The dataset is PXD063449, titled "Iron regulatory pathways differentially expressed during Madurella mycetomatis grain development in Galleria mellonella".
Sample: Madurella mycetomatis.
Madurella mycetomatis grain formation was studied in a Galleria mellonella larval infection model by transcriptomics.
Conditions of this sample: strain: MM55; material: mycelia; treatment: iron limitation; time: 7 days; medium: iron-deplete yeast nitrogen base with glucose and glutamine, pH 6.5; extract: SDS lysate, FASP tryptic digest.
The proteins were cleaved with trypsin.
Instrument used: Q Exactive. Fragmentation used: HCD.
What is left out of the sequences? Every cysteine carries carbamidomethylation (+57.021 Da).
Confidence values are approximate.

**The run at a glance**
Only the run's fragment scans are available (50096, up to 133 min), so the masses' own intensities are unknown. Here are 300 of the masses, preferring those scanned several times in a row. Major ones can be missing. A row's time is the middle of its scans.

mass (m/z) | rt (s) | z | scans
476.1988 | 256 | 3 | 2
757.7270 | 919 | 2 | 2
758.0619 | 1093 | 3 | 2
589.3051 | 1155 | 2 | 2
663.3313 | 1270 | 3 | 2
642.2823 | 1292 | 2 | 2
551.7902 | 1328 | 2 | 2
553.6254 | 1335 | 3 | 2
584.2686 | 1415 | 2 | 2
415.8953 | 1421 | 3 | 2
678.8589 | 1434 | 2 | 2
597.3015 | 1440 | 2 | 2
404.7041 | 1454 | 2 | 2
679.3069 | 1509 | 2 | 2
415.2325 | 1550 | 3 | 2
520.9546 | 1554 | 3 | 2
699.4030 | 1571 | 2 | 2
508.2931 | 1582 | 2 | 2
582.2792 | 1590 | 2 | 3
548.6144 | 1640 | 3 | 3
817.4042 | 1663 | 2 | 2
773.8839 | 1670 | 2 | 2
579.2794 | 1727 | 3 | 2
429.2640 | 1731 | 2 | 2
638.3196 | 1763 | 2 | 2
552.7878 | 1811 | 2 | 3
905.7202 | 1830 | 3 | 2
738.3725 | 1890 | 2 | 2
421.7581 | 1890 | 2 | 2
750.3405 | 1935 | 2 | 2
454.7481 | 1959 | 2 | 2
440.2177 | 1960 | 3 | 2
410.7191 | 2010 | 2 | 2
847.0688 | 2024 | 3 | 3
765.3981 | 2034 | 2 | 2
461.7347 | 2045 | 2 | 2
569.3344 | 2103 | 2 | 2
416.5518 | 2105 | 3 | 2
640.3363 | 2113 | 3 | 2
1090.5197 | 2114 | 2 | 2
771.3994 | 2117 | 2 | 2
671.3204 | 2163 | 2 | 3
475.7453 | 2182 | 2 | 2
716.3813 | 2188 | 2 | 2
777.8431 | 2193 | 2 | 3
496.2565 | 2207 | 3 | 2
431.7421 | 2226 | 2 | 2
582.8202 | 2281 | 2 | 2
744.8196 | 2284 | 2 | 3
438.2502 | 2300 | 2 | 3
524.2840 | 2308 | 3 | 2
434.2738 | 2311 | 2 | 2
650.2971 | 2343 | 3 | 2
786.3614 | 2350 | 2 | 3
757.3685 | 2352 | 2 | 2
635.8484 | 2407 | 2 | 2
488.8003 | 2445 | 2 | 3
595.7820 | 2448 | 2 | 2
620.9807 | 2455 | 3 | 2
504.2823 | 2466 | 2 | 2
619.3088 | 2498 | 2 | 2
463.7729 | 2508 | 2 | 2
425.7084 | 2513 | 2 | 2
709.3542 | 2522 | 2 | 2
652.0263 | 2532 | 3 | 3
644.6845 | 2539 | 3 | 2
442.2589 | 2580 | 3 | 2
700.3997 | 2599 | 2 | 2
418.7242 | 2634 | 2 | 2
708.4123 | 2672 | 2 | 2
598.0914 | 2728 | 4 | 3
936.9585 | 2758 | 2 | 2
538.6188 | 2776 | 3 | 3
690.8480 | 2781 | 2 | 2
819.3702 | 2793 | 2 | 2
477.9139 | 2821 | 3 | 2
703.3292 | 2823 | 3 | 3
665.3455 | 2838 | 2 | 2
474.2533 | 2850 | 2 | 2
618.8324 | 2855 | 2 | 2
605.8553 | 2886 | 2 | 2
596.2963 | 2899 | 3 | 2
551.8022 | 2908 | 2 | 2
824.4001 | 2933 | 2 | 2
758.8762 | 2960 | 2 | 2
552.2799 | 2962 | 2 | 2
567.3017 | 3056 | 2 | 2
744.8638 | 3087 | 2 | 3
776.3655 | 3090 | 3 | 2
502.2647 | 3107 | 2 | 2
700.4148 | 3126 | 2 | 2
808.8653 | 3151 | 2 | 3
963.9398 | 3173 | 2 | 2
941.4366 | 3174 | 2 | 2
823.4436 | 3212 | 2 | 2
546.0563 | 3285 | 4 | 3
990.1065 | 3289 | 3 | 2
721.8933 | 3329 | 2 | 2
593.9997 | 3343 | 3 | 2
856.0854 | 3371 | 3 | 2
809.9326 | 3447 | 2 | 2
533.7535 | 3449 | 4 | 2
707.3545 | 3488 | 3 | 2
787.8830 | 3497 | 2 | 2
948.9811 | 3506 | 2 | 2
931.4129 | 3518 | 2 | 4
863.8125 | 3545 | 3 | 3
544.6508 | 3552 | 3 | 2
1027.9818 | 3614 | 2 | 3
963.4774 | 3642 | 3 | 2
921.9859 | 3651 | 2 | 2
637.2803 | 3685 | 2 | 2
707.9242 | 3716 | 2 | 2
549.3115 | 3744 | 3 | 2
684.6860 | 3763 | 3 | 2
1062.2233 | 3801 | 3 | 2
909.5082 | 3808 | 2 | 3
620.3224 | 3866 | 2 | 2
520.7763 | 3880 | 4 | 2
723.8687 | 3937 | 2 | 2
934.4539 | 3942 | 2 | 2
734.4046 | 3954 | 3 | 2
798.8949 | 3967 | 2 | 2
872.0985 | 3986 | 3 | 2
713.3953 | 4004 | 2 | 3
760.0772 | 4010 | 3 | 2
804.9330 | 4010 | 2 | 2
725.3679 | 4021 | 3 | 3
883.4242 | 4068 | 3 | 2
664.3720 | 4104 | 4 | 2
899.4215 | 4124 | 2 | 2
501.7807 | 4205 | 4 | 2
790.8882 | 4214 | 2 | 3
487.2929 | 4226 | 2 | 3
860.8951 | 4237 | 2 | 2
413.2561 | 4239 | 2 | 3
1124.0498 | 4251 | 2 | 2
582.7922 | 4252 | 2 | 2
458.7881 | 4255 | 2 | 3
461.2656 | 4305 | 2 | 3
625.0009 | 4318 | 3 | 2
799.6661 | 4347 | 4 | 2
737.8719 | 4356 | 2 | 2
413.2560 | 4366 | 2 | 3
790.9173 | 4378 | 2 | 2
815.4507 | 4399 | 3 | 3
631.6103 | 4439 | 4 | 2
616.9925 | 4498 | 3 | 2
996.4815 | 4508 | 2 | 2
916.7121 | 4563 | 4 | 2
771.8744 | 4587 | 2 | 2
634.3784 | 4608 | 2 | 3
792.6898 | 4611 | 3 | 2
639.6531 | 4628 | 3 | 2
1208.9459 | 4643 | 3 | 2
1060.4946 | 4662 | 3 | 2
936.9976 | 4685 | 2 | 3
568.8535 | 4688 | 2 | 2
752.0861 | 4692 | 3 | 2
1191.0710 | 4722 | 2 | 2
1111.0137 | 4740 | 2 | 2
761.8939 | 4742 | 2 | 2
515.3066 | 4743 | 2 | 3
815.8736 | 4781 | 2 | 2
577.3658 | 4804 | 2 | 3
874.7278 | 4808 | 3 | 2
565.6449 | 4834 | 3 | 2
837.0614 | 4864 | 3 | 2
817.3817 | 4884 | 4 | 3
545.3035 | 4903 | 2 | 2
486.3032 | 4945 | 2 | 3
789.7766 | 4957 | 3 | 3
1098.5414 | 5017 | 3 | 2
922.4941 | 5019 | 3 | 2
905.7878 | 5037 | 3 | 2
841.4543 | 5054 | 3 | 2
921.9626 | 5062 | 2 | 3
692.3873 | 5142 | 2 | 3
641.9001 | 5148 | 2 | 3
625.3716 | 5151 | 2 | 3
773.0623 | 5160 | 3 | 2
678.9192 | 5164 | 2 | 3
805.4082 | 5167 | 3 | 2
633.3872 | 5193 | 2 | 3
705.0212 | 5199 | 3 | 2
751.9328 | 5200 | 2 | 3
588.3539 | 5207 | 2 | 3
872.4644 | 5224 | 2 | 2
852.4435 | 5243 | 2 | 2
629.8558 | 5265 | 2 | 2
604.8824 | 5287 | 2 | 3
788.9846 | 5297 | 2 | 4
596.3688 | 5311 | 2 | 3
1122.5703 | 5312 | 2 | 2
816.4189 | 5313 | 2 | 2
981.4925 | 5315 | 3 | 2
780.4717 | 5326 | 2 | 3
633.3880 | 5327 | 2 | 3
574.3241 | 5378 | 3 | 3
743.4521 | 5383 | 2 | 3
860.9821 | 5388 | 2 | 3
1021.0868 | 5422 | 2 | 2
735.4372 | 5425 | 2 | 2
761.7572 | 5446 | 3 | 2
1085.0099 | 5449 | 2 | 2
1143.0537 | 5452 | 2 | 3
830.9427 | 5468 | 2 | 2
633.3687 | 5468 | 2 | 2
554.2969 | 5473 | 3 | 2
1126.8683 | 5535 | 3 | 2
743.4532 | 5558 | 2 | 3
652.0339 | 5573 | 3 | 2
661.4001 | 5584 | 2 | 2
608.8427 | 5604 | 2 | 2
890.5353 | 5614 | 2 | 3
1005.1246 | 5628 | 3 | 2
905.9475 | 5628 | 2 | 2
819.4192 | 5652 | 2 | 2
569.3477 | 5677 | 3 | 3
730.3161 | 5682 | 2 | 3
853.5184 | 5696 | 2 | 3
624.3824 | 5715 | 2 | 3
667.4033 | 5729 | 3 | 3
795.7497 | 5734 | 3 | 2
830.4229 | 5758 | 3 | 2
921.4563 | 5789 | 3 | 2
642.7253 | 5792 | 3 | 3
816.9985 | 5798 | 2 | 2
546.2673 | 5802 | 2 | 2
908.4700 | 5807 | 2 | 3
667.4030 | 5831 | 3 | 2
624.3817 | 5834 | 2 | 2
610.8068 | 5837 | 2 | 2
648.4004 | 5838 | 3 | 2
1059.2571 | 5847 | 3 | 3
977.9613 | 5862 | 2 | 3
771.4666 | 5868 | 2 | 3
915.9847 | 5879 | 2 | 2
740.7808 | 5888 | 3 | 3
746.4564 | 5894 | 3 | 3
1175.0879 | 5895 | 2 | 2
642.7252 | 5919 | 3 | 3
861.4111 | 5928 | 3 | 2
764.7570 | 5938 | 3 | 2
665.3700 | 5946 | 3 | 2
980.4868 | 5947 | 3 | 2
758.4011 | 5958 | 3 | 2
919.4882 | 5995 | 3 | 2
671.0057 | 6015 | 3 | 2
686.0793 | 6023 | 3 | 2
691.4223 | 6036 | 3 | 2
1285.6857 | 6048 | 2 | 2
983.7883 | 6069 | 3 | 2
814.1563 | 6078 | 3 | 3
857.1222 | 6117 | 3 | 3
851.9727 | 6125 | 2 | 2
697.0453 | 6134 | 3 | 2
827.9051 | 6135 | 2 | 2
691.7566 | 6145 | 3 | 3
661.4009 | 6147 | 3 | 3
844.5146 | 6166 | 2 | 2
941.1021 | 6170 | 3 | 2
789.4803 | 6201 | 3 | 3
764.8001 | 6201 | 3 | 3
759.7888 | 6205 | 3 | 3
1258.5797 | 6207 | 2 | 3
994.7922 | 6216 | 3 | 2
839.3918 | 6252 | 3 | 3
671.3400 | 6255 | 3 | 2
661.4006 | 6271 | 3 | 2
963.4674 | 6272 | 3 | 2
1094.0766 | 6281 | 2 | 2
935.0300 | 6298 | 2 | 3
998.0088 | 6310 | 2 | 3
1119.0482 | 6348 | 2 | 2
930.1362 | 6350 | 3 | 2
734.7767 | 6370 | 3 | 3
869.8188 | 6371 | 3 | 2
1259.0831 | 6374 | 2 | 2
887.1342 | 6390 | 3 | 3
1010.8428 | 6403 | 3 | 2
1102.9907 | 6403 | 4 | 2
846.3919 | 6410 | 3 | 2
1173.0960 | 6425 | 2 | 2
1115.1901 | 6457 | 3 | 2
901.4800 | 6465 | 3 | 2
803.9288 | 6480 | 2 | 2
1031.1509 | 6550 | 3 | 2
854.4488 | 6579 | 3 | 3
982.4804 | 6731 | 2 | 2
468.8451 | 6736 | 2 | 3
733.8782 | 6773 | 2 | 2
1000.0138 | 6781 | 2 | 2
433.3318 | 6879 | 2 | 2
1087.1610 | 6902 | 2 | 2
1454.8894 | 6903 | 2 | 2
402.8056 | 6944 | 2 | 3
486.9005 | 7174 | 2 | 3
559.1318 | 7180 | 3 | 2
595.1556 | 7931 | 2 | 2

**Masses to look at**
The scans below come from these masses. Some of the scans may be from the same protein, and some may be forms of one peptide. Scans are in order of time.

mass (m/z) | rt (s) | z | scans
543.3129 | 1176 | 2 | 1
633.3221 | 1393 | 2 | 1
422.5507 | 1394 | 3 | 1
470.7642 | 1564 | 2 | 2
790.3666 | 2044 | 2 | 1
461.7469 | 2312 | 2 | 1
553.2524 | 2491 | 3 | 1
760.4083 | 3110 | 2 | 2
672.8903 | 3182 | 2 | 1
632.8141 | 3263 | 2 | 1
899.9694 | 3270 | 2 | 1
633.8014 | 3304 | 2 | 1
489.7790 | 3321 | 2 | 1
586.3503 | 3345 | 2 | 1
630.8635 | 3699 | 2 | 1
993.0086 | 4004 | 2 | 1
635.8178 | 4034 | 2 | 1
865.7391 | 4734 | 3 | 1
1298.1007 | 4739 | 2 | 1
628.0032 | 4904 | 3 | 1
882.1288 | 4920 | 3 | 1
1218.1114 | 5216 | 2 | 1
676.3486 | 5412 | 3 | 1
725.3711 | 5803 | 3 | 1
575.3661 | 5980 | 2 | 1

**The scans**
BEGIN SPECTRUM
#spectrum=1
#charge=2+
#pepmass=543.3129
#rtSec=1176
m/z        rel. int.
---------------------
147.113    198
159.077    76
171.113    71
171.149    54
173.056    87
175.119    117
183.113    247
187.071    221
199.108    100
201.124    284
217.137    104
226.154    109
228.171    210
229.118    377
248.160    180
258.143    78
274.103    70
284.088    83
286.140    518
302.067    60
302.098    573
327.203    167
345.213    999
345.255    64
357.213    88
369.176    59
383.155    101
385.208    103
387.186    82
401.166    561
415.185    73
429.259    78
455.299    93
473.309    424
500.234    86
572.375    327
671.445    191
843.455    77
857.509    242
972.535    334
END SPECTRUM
Proposed peptide: IDGEVVKPTK
Assignment confidence: high
Ion assignments: [(147.11, "y1"), (159.08, "internal-GE-CO"), (171.11, "internal-PT-CO"), (173.06, "internal-DG"), (187.07, "internal-GE"), (199.11, "internal-PT"), (201.12, "a2"), (226.15, "internal-KP"), (228.17, "internal-VK"), (229.12, "b2"), (248.16, "y2"), (258.14, "a3"), (284.09, "internal-DGE-H2O"), (286.14, "b3"), (302.10, "internal-DGE"), (327.20, "y3-H2O"), (345.21, "y3"), (385.21, "internal-GEVV"), (387.19, "a4"), (401.17, "internal-DGEV"), (415.19, "b4"), (429.26, "y8^2+"), (455.30, "y4-H2O"), (473.31, "y4"), (572.38, "y5"), (671.45, "y6"), (857.51, "y8"), (972.54, "y9")]

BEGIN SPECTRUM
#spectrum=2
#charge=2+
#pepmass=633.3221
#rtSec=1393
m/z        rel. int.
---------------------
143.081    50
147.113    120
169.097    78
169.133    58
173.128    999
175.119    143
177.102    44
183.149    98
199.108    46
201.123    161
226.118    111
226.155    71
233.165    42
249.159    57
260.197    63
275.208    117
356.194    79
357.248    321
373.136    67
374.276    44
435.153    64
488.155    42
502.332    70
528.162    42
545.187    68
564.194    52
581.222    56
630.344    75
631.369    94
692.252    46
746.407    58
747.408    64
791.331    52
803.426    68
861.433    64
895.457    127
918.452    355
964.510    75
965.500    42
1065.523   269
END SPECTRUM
Proposed peptide: SIFGDDEQVKK
Assignment confidence: high
Ion assignments: [(147.11, "y1"), (173.13, "a2"), (201.12, "b2"), (275.21, "y2"), (357.25, "y3-NH3"), (373.14, "internal-DEQ"), (374.28, "y3"), (435.15, "internal-FGDD"), (502.33, "y4"), (631.37, "y5"), (746.41, "y6"), (861.43, "y7"), (918.45, "y8"), (1065.52, "y9")]

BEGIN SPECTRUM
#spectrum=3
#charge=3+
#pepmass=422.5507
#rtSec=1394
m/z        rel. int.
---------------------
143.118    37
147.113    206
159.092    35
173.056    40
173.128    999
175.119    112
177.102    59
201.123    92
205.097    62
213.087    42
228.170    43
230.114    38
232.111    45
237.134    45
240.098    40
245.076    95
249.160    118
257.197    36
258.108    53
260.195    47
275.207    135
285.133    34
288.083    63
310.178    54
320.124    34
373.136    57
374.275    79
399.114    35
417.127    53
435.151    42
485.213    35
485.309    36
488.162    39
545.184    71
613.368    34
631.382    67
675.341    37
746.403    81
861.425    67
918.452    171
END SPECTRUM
Same neutral mass as scan 2, in a different charge state and at about the same time. Shared peaks include that scan's b2, y1, y2, y3, y5, y6, y7 and y8.
Proposed peptide: SIFGDDEQVKK
Assignment confidence: high
Ion assignments: [(147.11, "y1"), (173.06, "internal-GD"), (173.13, "a2"), (177.10, "internal-FG-CO"), (201.12, "b2"), (205.10, "internal-FG"), (228.17, "internal-VK"), (230.11, "internal-EQ-CO"), (240.10, "internal-EQ-H2O"), (245.08, "internal-DE"), (257.20, "y2-H2O"), (258.11, "internal-EQ"), (275.21, "y2"), (288.08, "internal-GDD"), (320.12, "internal-FGD"), (373.14, "internal-DEQ"), (374.28, "y3"), (417.13, "internal-GDDE"), (435.15, "internal-FGDD"), (485.31, "y4-NH3"), (488.16, "internal-DDEQ"), (613.37, "y5-H2O"), (631.38, "y5"), (746.40, "y6"), (861.43, "y7"), (918.45, "y8")]

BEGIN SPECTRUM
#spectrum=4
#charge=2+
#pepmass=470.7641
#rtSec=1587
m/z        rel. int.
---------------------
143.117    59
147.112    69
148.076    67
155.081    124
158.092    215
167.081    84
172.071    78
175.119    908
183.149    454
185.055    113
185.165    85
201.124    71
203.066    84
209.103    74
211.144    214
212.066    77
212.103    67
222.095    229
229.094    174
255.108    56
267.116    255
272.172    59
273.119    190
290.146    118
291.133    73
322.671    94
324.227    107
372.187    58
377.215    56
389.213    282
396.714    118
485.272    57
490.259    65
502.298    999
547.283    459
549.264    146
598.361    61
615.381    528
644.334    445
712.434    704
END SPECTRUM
Proposed peptide: GGNPILVDR
Assignment confidence: high
Ion assignments: [(158.09, "y1-NH3"), (172.07, "internal-GN"), (175.12, "y1"), (183.15, "internal-PI-CO"), (211.14, "internal-PI"), (212.07, "b3-NH3"), (212.10, "internal-NP"), (229.09, "b3"), (273.12, "y2-NH3"), (290.15, "y2"), (324.23, "internal-PIL"), (372.19, "y3-NH3"), (389.21, "y3"), (485.27, "y4-NH3"), (502.30, "y4"), (598.36, "y5-NH3"), (615.38, "y5"), (712.43, "y6")]

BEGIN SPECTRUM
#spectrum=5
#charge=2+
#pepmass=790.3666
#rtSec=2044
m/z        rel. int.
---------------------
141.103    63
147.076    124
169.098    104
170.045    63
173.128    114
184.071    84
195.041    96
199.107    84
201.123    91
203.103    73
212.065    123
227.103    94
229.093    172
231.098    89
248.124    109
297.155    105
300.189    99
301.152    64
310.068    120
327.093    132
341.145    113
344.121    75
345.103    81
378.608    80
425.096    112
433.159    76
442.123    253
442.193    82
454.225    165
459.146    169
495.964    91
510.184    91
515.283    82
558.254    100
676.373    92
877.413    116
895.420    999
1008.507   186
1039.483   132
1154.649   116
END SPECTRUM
Proposed peptide: unidentified

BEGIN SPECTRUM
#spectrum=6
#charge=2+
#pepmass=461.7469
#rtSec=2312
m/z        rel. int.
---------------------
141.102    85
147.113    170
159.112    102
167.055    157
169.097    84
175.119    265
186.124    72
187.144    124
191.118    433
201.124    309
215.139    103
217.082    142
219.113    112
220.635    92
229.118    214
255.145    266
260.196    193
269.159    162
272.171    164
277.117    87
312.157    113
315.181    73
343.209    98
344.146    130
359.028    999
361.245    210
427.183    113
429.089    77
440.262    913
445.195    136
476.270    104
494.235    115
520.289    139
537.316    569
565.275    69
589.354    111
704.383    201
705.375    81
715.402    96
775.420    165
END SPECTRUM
Proposed peptide: FADLDTLK
Assignment confidence: high
Ion assignments: [(147.11, "y1"), (191.12, "a2"), (219.11, "b2"), (260.20, "y2"), (344.15, "internal-DLD"), (361.25, "y3"), (445.20, "internal-DLDT"), (476.27, "y4"), (589.35, "y5"), (704.38, "y6"), (775.42, "y7")]

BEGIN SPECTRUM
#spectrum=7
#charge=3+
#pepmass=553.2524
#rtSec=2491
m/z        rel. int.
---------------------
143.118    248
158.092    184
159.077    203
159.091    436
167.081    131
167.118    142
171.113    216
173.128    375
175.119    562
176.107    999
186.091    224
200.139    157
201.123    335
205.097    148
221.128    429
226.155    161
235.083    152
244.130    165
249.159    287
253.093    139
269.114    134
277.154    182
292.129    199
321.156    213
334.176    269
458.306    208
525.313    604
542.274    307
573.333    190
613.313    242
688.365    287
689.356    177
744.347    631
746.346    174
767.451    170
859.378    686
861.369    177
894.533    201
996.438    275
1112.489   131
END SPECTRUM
Proposed peptide: FTGELNHDMAGFYR
Assignment confidence: fairly high
Ion assignments: [(158.09, "y1-NH3"), (175.12, "y1"), (221.13, "a2"), (321.16, "y2-NH3"), (542.27, "y4"), (613.31, "y5"), (744.35, "y6"), (859.38, "y7"), (996.44, "y8")]

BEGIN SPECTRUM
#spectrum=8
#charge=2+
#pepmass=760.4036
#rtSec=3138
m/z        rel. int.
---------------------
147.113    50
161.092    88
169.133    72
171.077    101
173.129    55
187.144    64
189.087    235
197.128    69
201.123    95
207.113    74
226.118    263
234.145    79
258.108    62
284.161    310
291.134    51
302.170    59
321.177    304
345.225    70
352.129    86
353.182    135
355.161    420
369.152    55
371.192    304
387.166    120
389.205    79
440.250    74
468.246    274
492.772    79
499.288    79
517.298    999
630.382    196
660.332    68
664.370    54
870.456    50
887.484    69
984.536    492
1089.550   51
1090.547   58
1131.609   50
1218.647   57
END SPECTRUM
Proposed peptide: STISFPQELPVSSK
Assignment confidence: high
Ion assignments: [(147.11, "y1"), (161.09, "a2"), (169.13, "internal-PV-CO"), (171.08, "b2-H2O"), (173.13, "internal-IS-CO"), (189.09, "b2"), (197.13, "internal-PV"), (201.12, "internal-IS"), (226.12, "internal-PQ"), (234.15, "y2"), (258.11, "internal-QE"), (284.16, "b3-H2O"), (302.17, "b3"), (321.18, "y3"), (355.16, "internal-PQE"), (371.19, "b4-H2O"), (389.21, "b4"), (468.25, "internal-PQEL"), (492.77, "y9^2+"), (499.29, "y5-H2O"), (517.30, "y5"), (630.38, "y6"), (664.37, "internal-PQELPV"), (870.46, "y8-NH3"), (887.48, "y8"), (984.54, "y9"), (1131.61, "y10"), (1218.65, "y11")]

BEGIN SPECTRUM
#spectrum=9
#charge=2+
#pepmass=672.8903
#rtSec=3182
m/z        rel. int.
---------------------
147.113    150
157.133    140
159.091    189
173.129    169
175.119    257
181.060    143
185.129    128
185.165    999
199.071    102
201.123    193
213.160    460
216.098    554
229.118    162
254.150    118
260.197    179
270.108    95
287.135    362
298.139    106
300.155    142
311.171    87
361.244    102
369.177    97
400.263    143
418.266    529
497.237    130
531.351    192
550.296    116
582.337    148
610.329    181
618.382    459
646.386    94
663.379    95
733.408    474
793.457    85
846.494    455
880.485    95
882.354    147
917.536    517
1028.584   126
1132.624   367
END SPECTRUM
Proposed peptide: VLSQALDSIGTLK
Assignment confidence: high
Ion assignments: [(147.11, "y1"), (157.13, "internal-AL-CO"), (173.13, "internal-LS-CO"), (185.13, "internal-AL"), (185.17, "a2"), (201.12, "internal-LS"), (213.16, "b2"), (216.10, "internal-SQ"), (229.12, "internal-LD"), (260.20, "y2"), (287.14, "internal-SQA"), (300.16, "internal-ALD"), (361.24, "y3"), (418.27, "y4"), (531.35, "y5"), (618.38, "y6"), (733.41, "y7"), (846.49, "y8"), (917.54, "y9"), (1132.62, "y11")]

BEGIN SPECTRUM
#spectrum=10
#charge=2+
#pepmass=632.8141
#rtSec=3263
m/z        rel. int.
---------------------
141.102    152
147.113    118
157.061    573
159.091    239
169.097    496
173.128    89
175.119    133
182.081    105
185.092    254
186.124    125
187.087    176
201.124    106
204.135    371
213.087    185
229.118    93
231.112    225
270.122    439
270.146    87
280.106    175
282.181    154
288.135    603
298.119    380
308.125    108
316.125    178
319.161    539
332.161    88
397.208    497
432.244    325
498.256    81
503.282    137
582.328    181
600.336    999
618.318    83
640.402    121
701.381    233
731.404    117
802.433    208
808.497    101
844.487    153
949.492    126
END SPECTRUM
Proposed peptide: EWFTTPAIDGK
Assignment confidence: high
Ion assignments: [(141.10, "internal-PA-CO"), (147.11, "y1"), (159.09, "W immonium"), (169.10, "internal-PA"), (186.12, "y2-H2O"), (201.12, "internal-ID-CO"), (204.14, "y2"), (229.12, "internal-ID"), (270.15, "internal-TPA"), (282.18, "internal-PAI"), (288.14, "a2"), (298.12, "b2-H2O"), (316.13, "b2"), (319.16, "y3"), (397.21, "internal-PAID"), (432.24, "y4"), (503.28, "y5"), (582.33, "y6-H2O"), (600.34, "y6"), (701.38, "y7"), (802.43, "y8"), (949.49, "y9")]

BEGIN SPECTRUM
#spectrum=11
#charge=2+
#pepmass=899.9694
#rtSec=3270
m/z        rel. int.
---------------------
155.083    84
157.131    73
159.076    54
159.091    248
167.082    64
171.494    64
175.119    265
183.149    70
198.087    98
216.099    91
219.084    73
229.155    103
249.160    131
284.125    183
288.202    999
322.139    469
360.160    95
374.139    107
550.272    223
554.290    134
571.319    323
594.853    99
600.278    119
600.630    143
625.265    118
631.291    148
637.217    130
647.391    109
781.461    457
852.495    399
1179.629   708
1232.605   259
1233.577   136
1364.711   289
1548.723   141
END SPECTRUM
Proposed peptide: SAYIANPTEAPIPADLR
Assignment confidence: high
Ion assignments: [(159.08, "b2"), (175.12, "y1"), (284.13, "internal-PAD"), (288.20, "y2"), (322.14, "b3"), (554.29, "y5-NH3"), (571.32, "y5"), (781.46, "y7"), (852.50, "y8"), (1179.63, "y11"), (1364.71, "y13")]

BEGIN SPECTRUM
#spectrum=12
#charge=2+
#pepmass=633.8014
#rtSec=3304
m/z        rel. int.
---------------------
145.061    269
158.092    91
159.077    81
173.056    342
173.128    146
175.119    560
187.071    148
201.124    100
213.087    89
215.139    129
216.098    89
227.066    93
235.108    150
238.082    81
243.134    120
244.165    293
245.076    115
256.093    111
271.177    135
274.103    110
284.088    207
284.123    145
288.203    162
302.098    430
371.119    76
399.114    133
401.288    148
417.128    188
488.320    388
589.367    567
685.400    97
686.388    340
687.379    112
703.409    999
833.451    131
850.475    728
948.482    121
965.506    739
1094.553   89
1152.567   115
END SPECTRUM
Proposed peptide: N[Deamidated]GEDFNTSLLR
Assignment confidence: high
Ion assignments: [(145.06, "a2"), (158.09, "y1-NH3"), (159.08, "internal-GE-CO"), (173.06, "b2"), (173.13, "internal-SL-CO"), (175.12, "y1"), (187.07, "internal-GE"), (201.12, "internal-SL"), (216.10, "internal-NT"), (227.07, "internal-ED-H2O"), (245.08, "internal-ED"), (271.18, "y2-NH3"), (274.10, "a3"), (284.09, "b3-H2O"), (288.20, "y2"), (302.10, "b3"), (399.11, "b4-H2O"), (401.29, "y3"), (417.13, "b4"), (488.32, "y4"), (589.37, "y5"), (685.40, "y6-H2O"), (686.39, "y6-NH3"), (703.41, "y6"), (833.45, "y7-NH3"), (850.48, "y7"), (948.48, "y8-NH3"), (965.51, "y8"), (1094.55, "y9")]

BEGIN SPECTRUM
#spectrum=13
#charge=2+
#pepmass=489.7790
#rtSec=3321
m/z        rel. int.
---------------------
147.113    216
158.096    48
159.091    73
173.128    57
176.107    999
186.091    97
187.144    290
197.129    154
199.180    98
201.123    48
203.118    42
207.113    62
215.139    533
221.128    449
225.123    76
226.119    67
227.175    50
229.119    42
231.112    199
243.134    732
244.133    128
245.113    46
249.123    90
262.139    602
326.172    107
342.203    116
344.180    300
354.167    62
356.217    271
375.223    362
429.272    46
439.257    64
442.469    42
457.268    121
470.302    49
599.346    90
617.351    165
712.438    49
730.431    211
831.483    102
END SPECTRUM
Proposed peptide: FTLELIDK
Assignment confidence: high
Ion assignments: [(147.11, "y1"), (221.13, "a2"), (231.11, "b2-H2O"), (245.11, "y2-NH3"), (249.12, "b2"), (262.14, "y2"), (326.17, "internal-TLE-H2O"), (342.20, "internal-LID"), (344.18, "internal-TLE"), (356.22, "internal-LEL"), (375.22, "y3"), (457.27, "internal-TLEL"), (470.30, "y4-H2O"), (599.35, "y5-H2O"), (617.35, "y5"), (730.43, "y6"), (831.48, "y7")]

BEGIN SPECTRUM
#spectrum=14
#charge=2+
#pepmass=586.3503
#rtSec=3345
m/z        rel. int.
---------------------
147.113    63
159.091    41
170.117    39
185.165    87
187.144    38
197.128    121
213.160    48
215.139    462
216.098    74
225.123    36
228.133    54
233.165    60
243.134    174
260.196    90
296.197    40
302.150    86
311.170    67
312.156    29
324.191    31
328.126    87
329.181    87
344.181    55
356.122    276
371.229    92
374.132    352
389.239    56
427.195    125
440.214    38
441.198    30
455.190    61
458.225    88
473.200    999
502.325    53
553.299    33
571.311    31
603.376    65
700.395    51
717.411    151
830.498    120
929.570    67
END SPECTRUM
Proposed peptide: EIVLNTLELK
Assignment confidence: high
Ion assignments: [(147.11, "y1"), (215.14, "a2"), (225.12, "b2-H2O"), (243.13, "b2"), (260.20, "y2"), (311.17, "internal-LNT-H2O"), (324.19, "b3-H2O"), (329.18, "internal-LNT"), (344.18, "internal-TLE"), (371.23, "y3-H2O"), (389.24, "y3"), (458.23, "internal-NTLE"), (502.33, "y4"), (603.38, "y5"), (700.40, "y6-NH3"), (717.41, "y6"), (830.50, "y7"), (929.57, "y8")]

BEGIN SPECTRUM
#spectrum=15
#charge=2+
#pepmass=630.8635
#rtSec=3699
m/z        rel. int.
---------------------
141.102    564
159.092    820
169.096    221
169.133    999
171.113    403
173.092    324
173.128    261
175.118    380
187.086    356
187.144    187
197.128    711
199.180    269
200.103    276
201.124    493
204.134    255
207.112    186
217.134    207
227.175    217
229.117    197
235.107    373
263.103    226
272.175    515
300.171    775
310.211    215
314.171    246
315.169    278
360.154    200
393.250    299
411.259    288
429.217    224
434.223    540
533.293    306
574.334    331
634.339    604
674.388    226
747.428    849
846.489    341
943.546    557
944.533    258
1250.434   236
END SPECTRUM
Proposed peptide: IGFPVLTVTEGK
Assignment confidence: high
Ion assignments: [(171.11, "b2"), (204.13, "y2"), (300.17, "b3-H2O"), (310.21, "internal-PVL"), (315.17, "y3-H2O"), (411.26, "internal-PVLT"), (434.22, "y4"), (533.29, "y5"), (634.34, "y6"), (747.43, "y7"), (846.49, "y8"), (943.55, "y9")]

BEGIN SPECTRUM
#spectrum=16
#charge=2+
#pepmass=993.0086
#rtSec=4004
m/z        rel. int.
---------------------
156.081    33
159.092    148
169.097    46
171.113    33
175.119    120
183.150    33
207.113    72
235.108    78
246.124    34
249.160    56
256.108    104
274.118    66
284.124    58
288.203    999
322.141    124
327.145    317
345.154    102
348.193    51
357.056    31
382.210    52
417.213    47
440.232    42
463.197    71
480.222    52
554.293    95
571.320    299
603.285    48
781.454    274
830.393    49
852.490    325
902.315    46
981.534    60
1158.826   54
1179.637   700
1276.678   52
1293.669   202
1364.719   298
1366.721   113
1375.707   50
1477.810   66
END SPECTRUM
Relative to scan 11, the neutral mass is about 186.08 Da heavier. The peaks in common include scan 11's y1, y2, y5, y7, y8, y11 and y13. Moved by the same mass: that scan's b2 to 345.15 (b3 here).
Proposed peptide: WSAYIANPTEAPIPADLR
Assignment confidence: high
Ion assignments: [(159.09, "W immonium"), (169.10, "internal-AP"), (175.12, "y1"), (207.11, "internal-AY-CO"), (235.11, "internal-AY"), (246.12, "a2"), (256.11, "b2-H2O"), (274.12, "b2"), (284.12, "internal-PAD"), (288.20, "y2"), (322.14, "internal-SAY"), (327.15, "b3-H2O"), (345.15, "b3"), (348.19, "internal-AYI"), (554.29, "y5-NH3"), (571.32, "y5"), (603.29, "b5-H2O"), (781.45, "y7"), (852.49, "y8"), (981.53, "y9"), (1179.64, "y11"), (1293.67, "y12"), (1364.72, "y13"), (1477.81, "y14")]

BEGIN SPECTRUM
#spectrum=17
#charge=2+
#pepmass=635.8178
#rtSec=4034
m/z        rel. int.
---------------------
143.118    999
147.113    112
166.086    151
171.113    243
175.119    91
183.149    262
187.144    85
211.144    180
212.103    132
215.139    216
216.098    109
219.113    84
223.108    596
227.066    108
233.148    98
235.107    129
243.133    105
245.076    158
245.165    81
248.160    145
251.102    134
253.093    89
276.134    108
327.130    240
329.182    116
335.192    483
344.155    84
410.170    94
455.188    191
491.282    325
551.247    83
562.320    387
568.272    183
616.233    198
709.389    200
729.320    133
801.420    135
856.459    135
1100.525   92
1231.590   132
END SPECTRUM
Proposed peptide: GIEDFFAGVSTK
Assignment confidence: high
Ion assignments: [(143.12, "a2"), (147.11, "y1"), (171.11, "b2"), (215.14, "internal-IE-CO"), (219.11, "internal-FA"), (227.07, "internal-ED-H2O"), (243.13, "internal-IE"), (245.08, "internal-ED"), (248.16, "y2"), (276.13, "internal-FAG"), (335.19, "y3"), (410.17, "internal-DFF"), (491.28, "y5"), (562.32, "y6"), (709.39, "y7"), (856.46, "y8"), (1100.53, "y10")]

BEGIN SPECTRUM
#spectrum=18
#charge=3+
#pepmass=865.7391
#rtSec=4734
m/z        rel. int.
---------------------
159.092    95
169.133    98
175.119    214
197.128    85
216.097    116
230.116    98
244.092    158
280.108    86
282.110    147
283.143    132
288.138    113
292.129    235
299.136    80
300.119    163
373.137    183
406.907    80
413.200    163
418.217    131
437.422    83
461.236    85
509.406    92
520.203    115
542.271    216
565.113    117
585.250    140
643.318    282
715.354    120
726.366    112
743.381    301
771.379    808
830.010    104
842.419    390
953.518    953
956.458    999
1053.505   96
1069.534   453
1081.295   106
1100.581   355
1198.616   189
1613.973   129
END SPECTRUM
Proposed peptide: ESTIDGINEEFYQINAGATGFYR
Assignment confidence: fairly high
Ion assignments: [(175.12, "y1"), (216.10, "internal-NE-CO"), (230.12, "internal-GAT"), (244.09, "internal-NE"), (292.13, "internal-YQ"), (300.12, "b3-H2O"), (373.14, "internal-NEE"), (413.20, "b4-H2O"), (520.20, "internal-NEEF"), (542.27, "y4"), (585.25, "b6-H2O"), (643.32, "y5"), (771.38, "y7"), (842.42, "y8"), (956.46, "y9"), (1069.53, "y10")]

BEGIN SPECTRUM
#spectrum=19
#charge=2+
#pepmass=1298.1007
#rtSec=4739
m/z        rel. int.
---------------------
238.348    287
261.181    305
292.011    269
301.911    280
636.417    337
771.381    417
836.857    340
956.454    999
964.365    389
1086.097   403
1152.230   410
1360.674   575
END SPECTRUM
Proposed peptide: ESTIDGINEEFYQINAGATGFYR
Assignment confidence: low
Ion assignments: [(771.38, "y7"), (956.45, "y9"), (1360.67, "y12")]

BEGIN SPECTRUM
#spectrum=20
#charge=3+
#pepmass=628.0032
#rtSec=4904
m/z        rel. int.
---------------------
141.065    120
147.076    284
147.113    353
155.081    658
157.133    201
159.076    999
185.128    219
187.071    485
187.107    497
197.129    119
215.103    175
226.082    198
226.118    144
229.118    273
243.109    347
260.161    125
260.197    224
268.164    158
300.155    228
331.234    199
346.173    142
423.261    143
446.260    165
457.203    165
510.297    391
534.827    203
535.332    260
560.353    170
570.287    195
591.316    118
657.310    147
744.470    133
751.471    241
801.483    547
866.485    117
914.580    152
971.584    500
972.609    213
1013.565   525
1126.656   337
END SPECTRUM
Proposed peptide: DALDVNQIFDKISYLK
Assignment confidence: high
Ion assignments: [(147.11, "y1"), (159.08, "a2"), (187.07, "b2"), (260.20, "y2"), (300.16, "b3"), (423.26, "y3"), (457.20, "internal-DVNQ"), (510.30, "y4"), (751.47, "y6"), (1013.57, "y8"), (1126.66, "y9")]

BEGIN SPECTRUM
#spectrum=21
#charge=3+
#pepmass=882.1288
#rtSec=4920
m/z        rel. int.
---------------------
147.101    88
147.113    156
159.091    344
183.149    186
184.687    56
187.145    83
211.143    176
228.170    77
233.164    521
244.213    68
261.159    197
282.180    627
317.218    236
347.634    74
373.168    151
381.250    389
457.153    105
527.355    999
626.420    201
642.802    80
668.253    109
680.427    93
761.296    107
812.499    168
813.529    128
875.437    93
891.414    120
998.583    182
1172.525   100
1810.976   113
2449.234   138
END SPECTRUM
Proposed peptide: FLSTGDVKPEDDQTIWWVPLAVK
Assignment confidence: fairly high
Ion assignments: [(147.11, "y1"), (159.09, "W immonium"), (183.15, "internal-PL-CO"), (211.14, "internal-PL"), (228.17, "y2-H2O"), (233.16, "a2"), (261.16, "b2"), (282.18, "internal-PLA"), (317.22, "y3"), (373.17, "internal-WW"), (381.25, "internal-VPLA"), (457.15, "internal-PEDD"), (527.36, "y5"), (626.42, "y6"), (812.50, "y7"), (998.58, "y8")]

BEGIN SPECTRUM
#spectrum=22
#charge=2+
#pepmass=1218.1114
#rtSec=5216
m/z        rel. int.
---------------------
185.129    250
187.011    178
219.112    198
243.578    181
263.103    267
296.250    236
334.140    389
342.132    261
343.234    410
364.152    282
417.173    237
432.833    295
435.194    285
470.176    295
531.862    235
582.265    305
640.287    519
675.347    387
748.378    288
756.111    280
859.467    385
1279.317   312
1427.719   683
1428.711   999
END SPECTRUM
Proposed peptide: ATFDFAIEIPEDQVALSNMPVK
Assignment confidence: fairly high
Ion assignments: [(334.14, "internal-DFA"), (342.13, "internal-PED"), (343.23, "y3"), (364.15, "internal-TFD"), (417.17, "b4-H2O"), (435.19, "b4"), (582.27, "b5"), (675.35, "y6"), (748.38, "b7-H2O"), (859.47, "y8"), (1427.72, "y13"), (1428.71, "y13 isotope")]

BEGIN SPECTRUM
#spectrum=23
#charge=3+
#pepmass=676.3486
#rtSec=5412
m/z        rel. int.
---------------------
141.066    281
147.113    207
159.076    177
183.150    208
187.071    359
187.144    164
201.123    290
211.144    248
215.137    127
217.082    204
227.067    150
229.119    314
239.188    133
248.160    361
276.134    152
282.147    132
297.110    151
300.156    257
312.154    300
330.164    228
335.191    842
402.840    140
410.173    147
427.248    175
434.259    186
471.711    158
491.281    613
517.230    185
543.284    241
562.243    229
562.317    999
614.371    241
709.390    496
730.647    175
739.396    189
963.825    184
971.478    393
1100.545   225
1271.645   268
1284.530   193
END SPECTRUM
Relative to scan 17, the neutral mass is about 756.40 Da heavier. Recurring here: that scan's y1, y2, y3, y5, y6 and y7.
Proposed peptide: ADLDTLKGIEDFFAGVSTK
Assignment confidence: high
Ion assignments: [(147.11, "y1"), (159.08, "a2"), (187.07, "b2"), (187.14, "internal-TL-CO"), (201.12, "internal-DL-CO"), (215.14, "internal-TL"), (217.08, "internal-DT"), (229.12, "internal-DL"), (248.16, "y2"), (276.13, "internal-FAG"), (282.15, "b3-H2O"), (300.16, "b3"), (312.15, "internal-LDT-H2O"), (330.16, "internal-LDT"), (335.19, "y3"), (410.17, "internal-DFF"), (434.26, "y4"), (491.28, "y5"), (562.32, "y6"), (709.39, "y7"), (739.40, "b7-H2O"), (971.48, "y9")]

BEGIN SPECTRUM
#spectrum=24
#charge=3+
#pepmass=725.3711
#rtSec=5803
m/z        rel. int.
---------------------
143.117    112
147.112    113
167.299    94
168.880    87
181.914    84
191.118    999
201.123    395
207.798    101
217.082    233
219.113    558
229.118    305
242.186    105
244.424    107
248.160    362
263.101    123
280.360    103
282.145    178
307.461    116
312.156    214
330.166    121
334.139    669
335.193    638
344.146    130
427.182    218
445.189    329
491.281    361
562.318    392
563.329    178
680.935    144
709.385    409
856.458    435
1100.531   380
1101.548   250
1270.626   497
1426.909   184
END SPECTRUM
Relative to scan 23, the neutral mass is about 147.07 Da heavier. Shared peaks include that scan's y1, y2, y3, y5, y6 and y7. Shifted by that mass: that scan's b2 to 334.14 (b3 here).
Proposed peptide: FADLDTLKGIEDFFAGVSTK
Assignment confidence: high
Ion assignments: [(147.11, "y1"), (191.12, "a2"), (201.12, "internal-DL-CO"), (217.08, "internal-DT"), (219.11, "b2"), (229.12, "internal-DL"), (242.19, "internal-LK"), (248.16, "y2"), (263.10, "internal-DF"), (312.16, "internal-LDT-H2O"), (330.17, "internal-LDT"), (334.14, "b3"), (335.19, "y3"), (344.15, "internal-DLD"), (445.19, "internal-DLDT"), (491.28, "y5"), (562.32, "y6"), (709.39, "y7"), (856.46, "y8"), (1100.53, "y10"), (1270.63, "y12")]

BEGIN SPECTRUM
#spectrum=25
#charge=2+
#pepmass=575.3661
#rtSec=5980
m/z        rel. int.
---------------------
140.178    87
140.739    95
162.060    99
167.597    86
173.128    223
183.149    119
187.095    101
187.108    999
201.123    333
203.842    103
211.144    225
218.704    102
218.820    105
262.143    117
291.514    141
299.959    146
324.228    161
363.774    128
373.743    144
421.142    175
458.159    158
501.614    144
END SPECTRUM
Proposed peptide: none found

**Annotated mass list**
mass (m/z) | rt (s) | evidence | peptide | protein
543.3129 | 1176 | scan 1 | IDGEVVKPTK | Aminopeptidase (A0A175WFB6)
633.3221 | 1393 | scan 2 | SIFGDDEQVKK | Aminopeptidase (A0A175WFB6)
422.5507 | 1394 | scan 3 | SIFGDDEQVKK | Aminopeptidase (A0A175WFB6)
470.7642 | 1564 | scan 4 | GGNPILVDR | Aminopeptidase (A0A175WFB6)
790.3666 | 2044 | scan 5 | unknown | -
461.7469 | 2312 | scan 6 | FADLDTLK | Aminopeptidase (A0A175WFB6)
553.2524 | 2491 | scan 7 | FTGELNHDMAGFYR | Aminopeptidase (A0A175WFB6)
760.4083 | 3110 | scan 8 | STISFPQELPVSSK | Aminopeptidase (A0A175WFB6)
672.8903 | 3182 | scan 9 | VLSQALDSIGTLK | Aminopeptidase (A0A175WFB6)
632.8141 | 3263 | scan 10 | EWFTTPAIDGK | Aminopeptidase (A0A175WFB6)
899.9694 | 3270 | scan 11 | SAYIANPTEAPIPADLR | Aminopeptidase (A0A175WFB6)
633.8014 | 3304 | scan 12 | N[Deamidated]GEDFNTSLLR | Aminopeptidase (A0A175WFB6)
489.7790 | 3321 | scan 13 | FTLELIDK | Aminopeptidase (A0A175WFB6)
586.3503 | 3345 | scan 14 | EIVLNTLELK | Aminopeptidase (A0A175WFB6)
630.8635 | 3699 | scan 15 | IGFPVLTVTEGK | Aminopeptidase (A0A175WFB6)
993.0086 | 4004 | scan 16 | WSAYIANPTEAPIPADLR | Aminopeptidase (A0A175WFB6)
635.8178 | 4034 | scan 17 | GIEDFFAGVSTK | Aminopeptidase (A0A175WFB6)
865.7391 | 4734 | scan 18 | ESTIDGINEEFYQINAGATGFYR | Aminopeptidase (A0A175WFB6)
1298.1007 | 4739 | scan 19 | ESTIDGINEEFYQINAGATGFYR (uncertain) | Aminopeptidase (A0A175WFB6), if the peptide is right
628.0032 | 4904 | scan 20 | DALDVNQIFDKISYLK | Aminopeptidase (A0A175WFB6)
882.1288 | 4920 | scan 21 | FLSTGDVKPEDDQTIWWVPLAVK | Aminopeptidase (A0A175WFB6)
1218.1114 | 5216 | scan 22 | ATFDFAIEIPEDQVALSNMPVK | Aminopeptidase (A0A175WFB6)
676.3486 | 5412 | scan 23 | ADLDTLKGIEDFFAGVSTK | Aminopeptidase (A0A175WFB6)
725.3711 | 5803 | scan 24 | FADLDTLKGIEDFFAGVSTK | Aminopeptidase (A0A175WFB6)
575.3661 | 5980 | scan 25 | unknown | -

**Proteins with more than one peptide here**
- Scans 1, 2, 3, 4, 6, 7, 8, 9, 10, 11, 12, 13, 14, 15, 16, 17, 18, 20, 21, 22, 23 and 24: 21 peptides of Aminopeptidase (MMYC01_201659, A0A175WFB6). These scans cover residues 36-55, 86-99, 106-119, 165-186, 395-410, 471-482, 492-514, 531-553, 612-635, 640-647, 658-668, 691-708, 730-740, 815-823 and 832-851 of its 888 residues. Scan 19 may belong here too.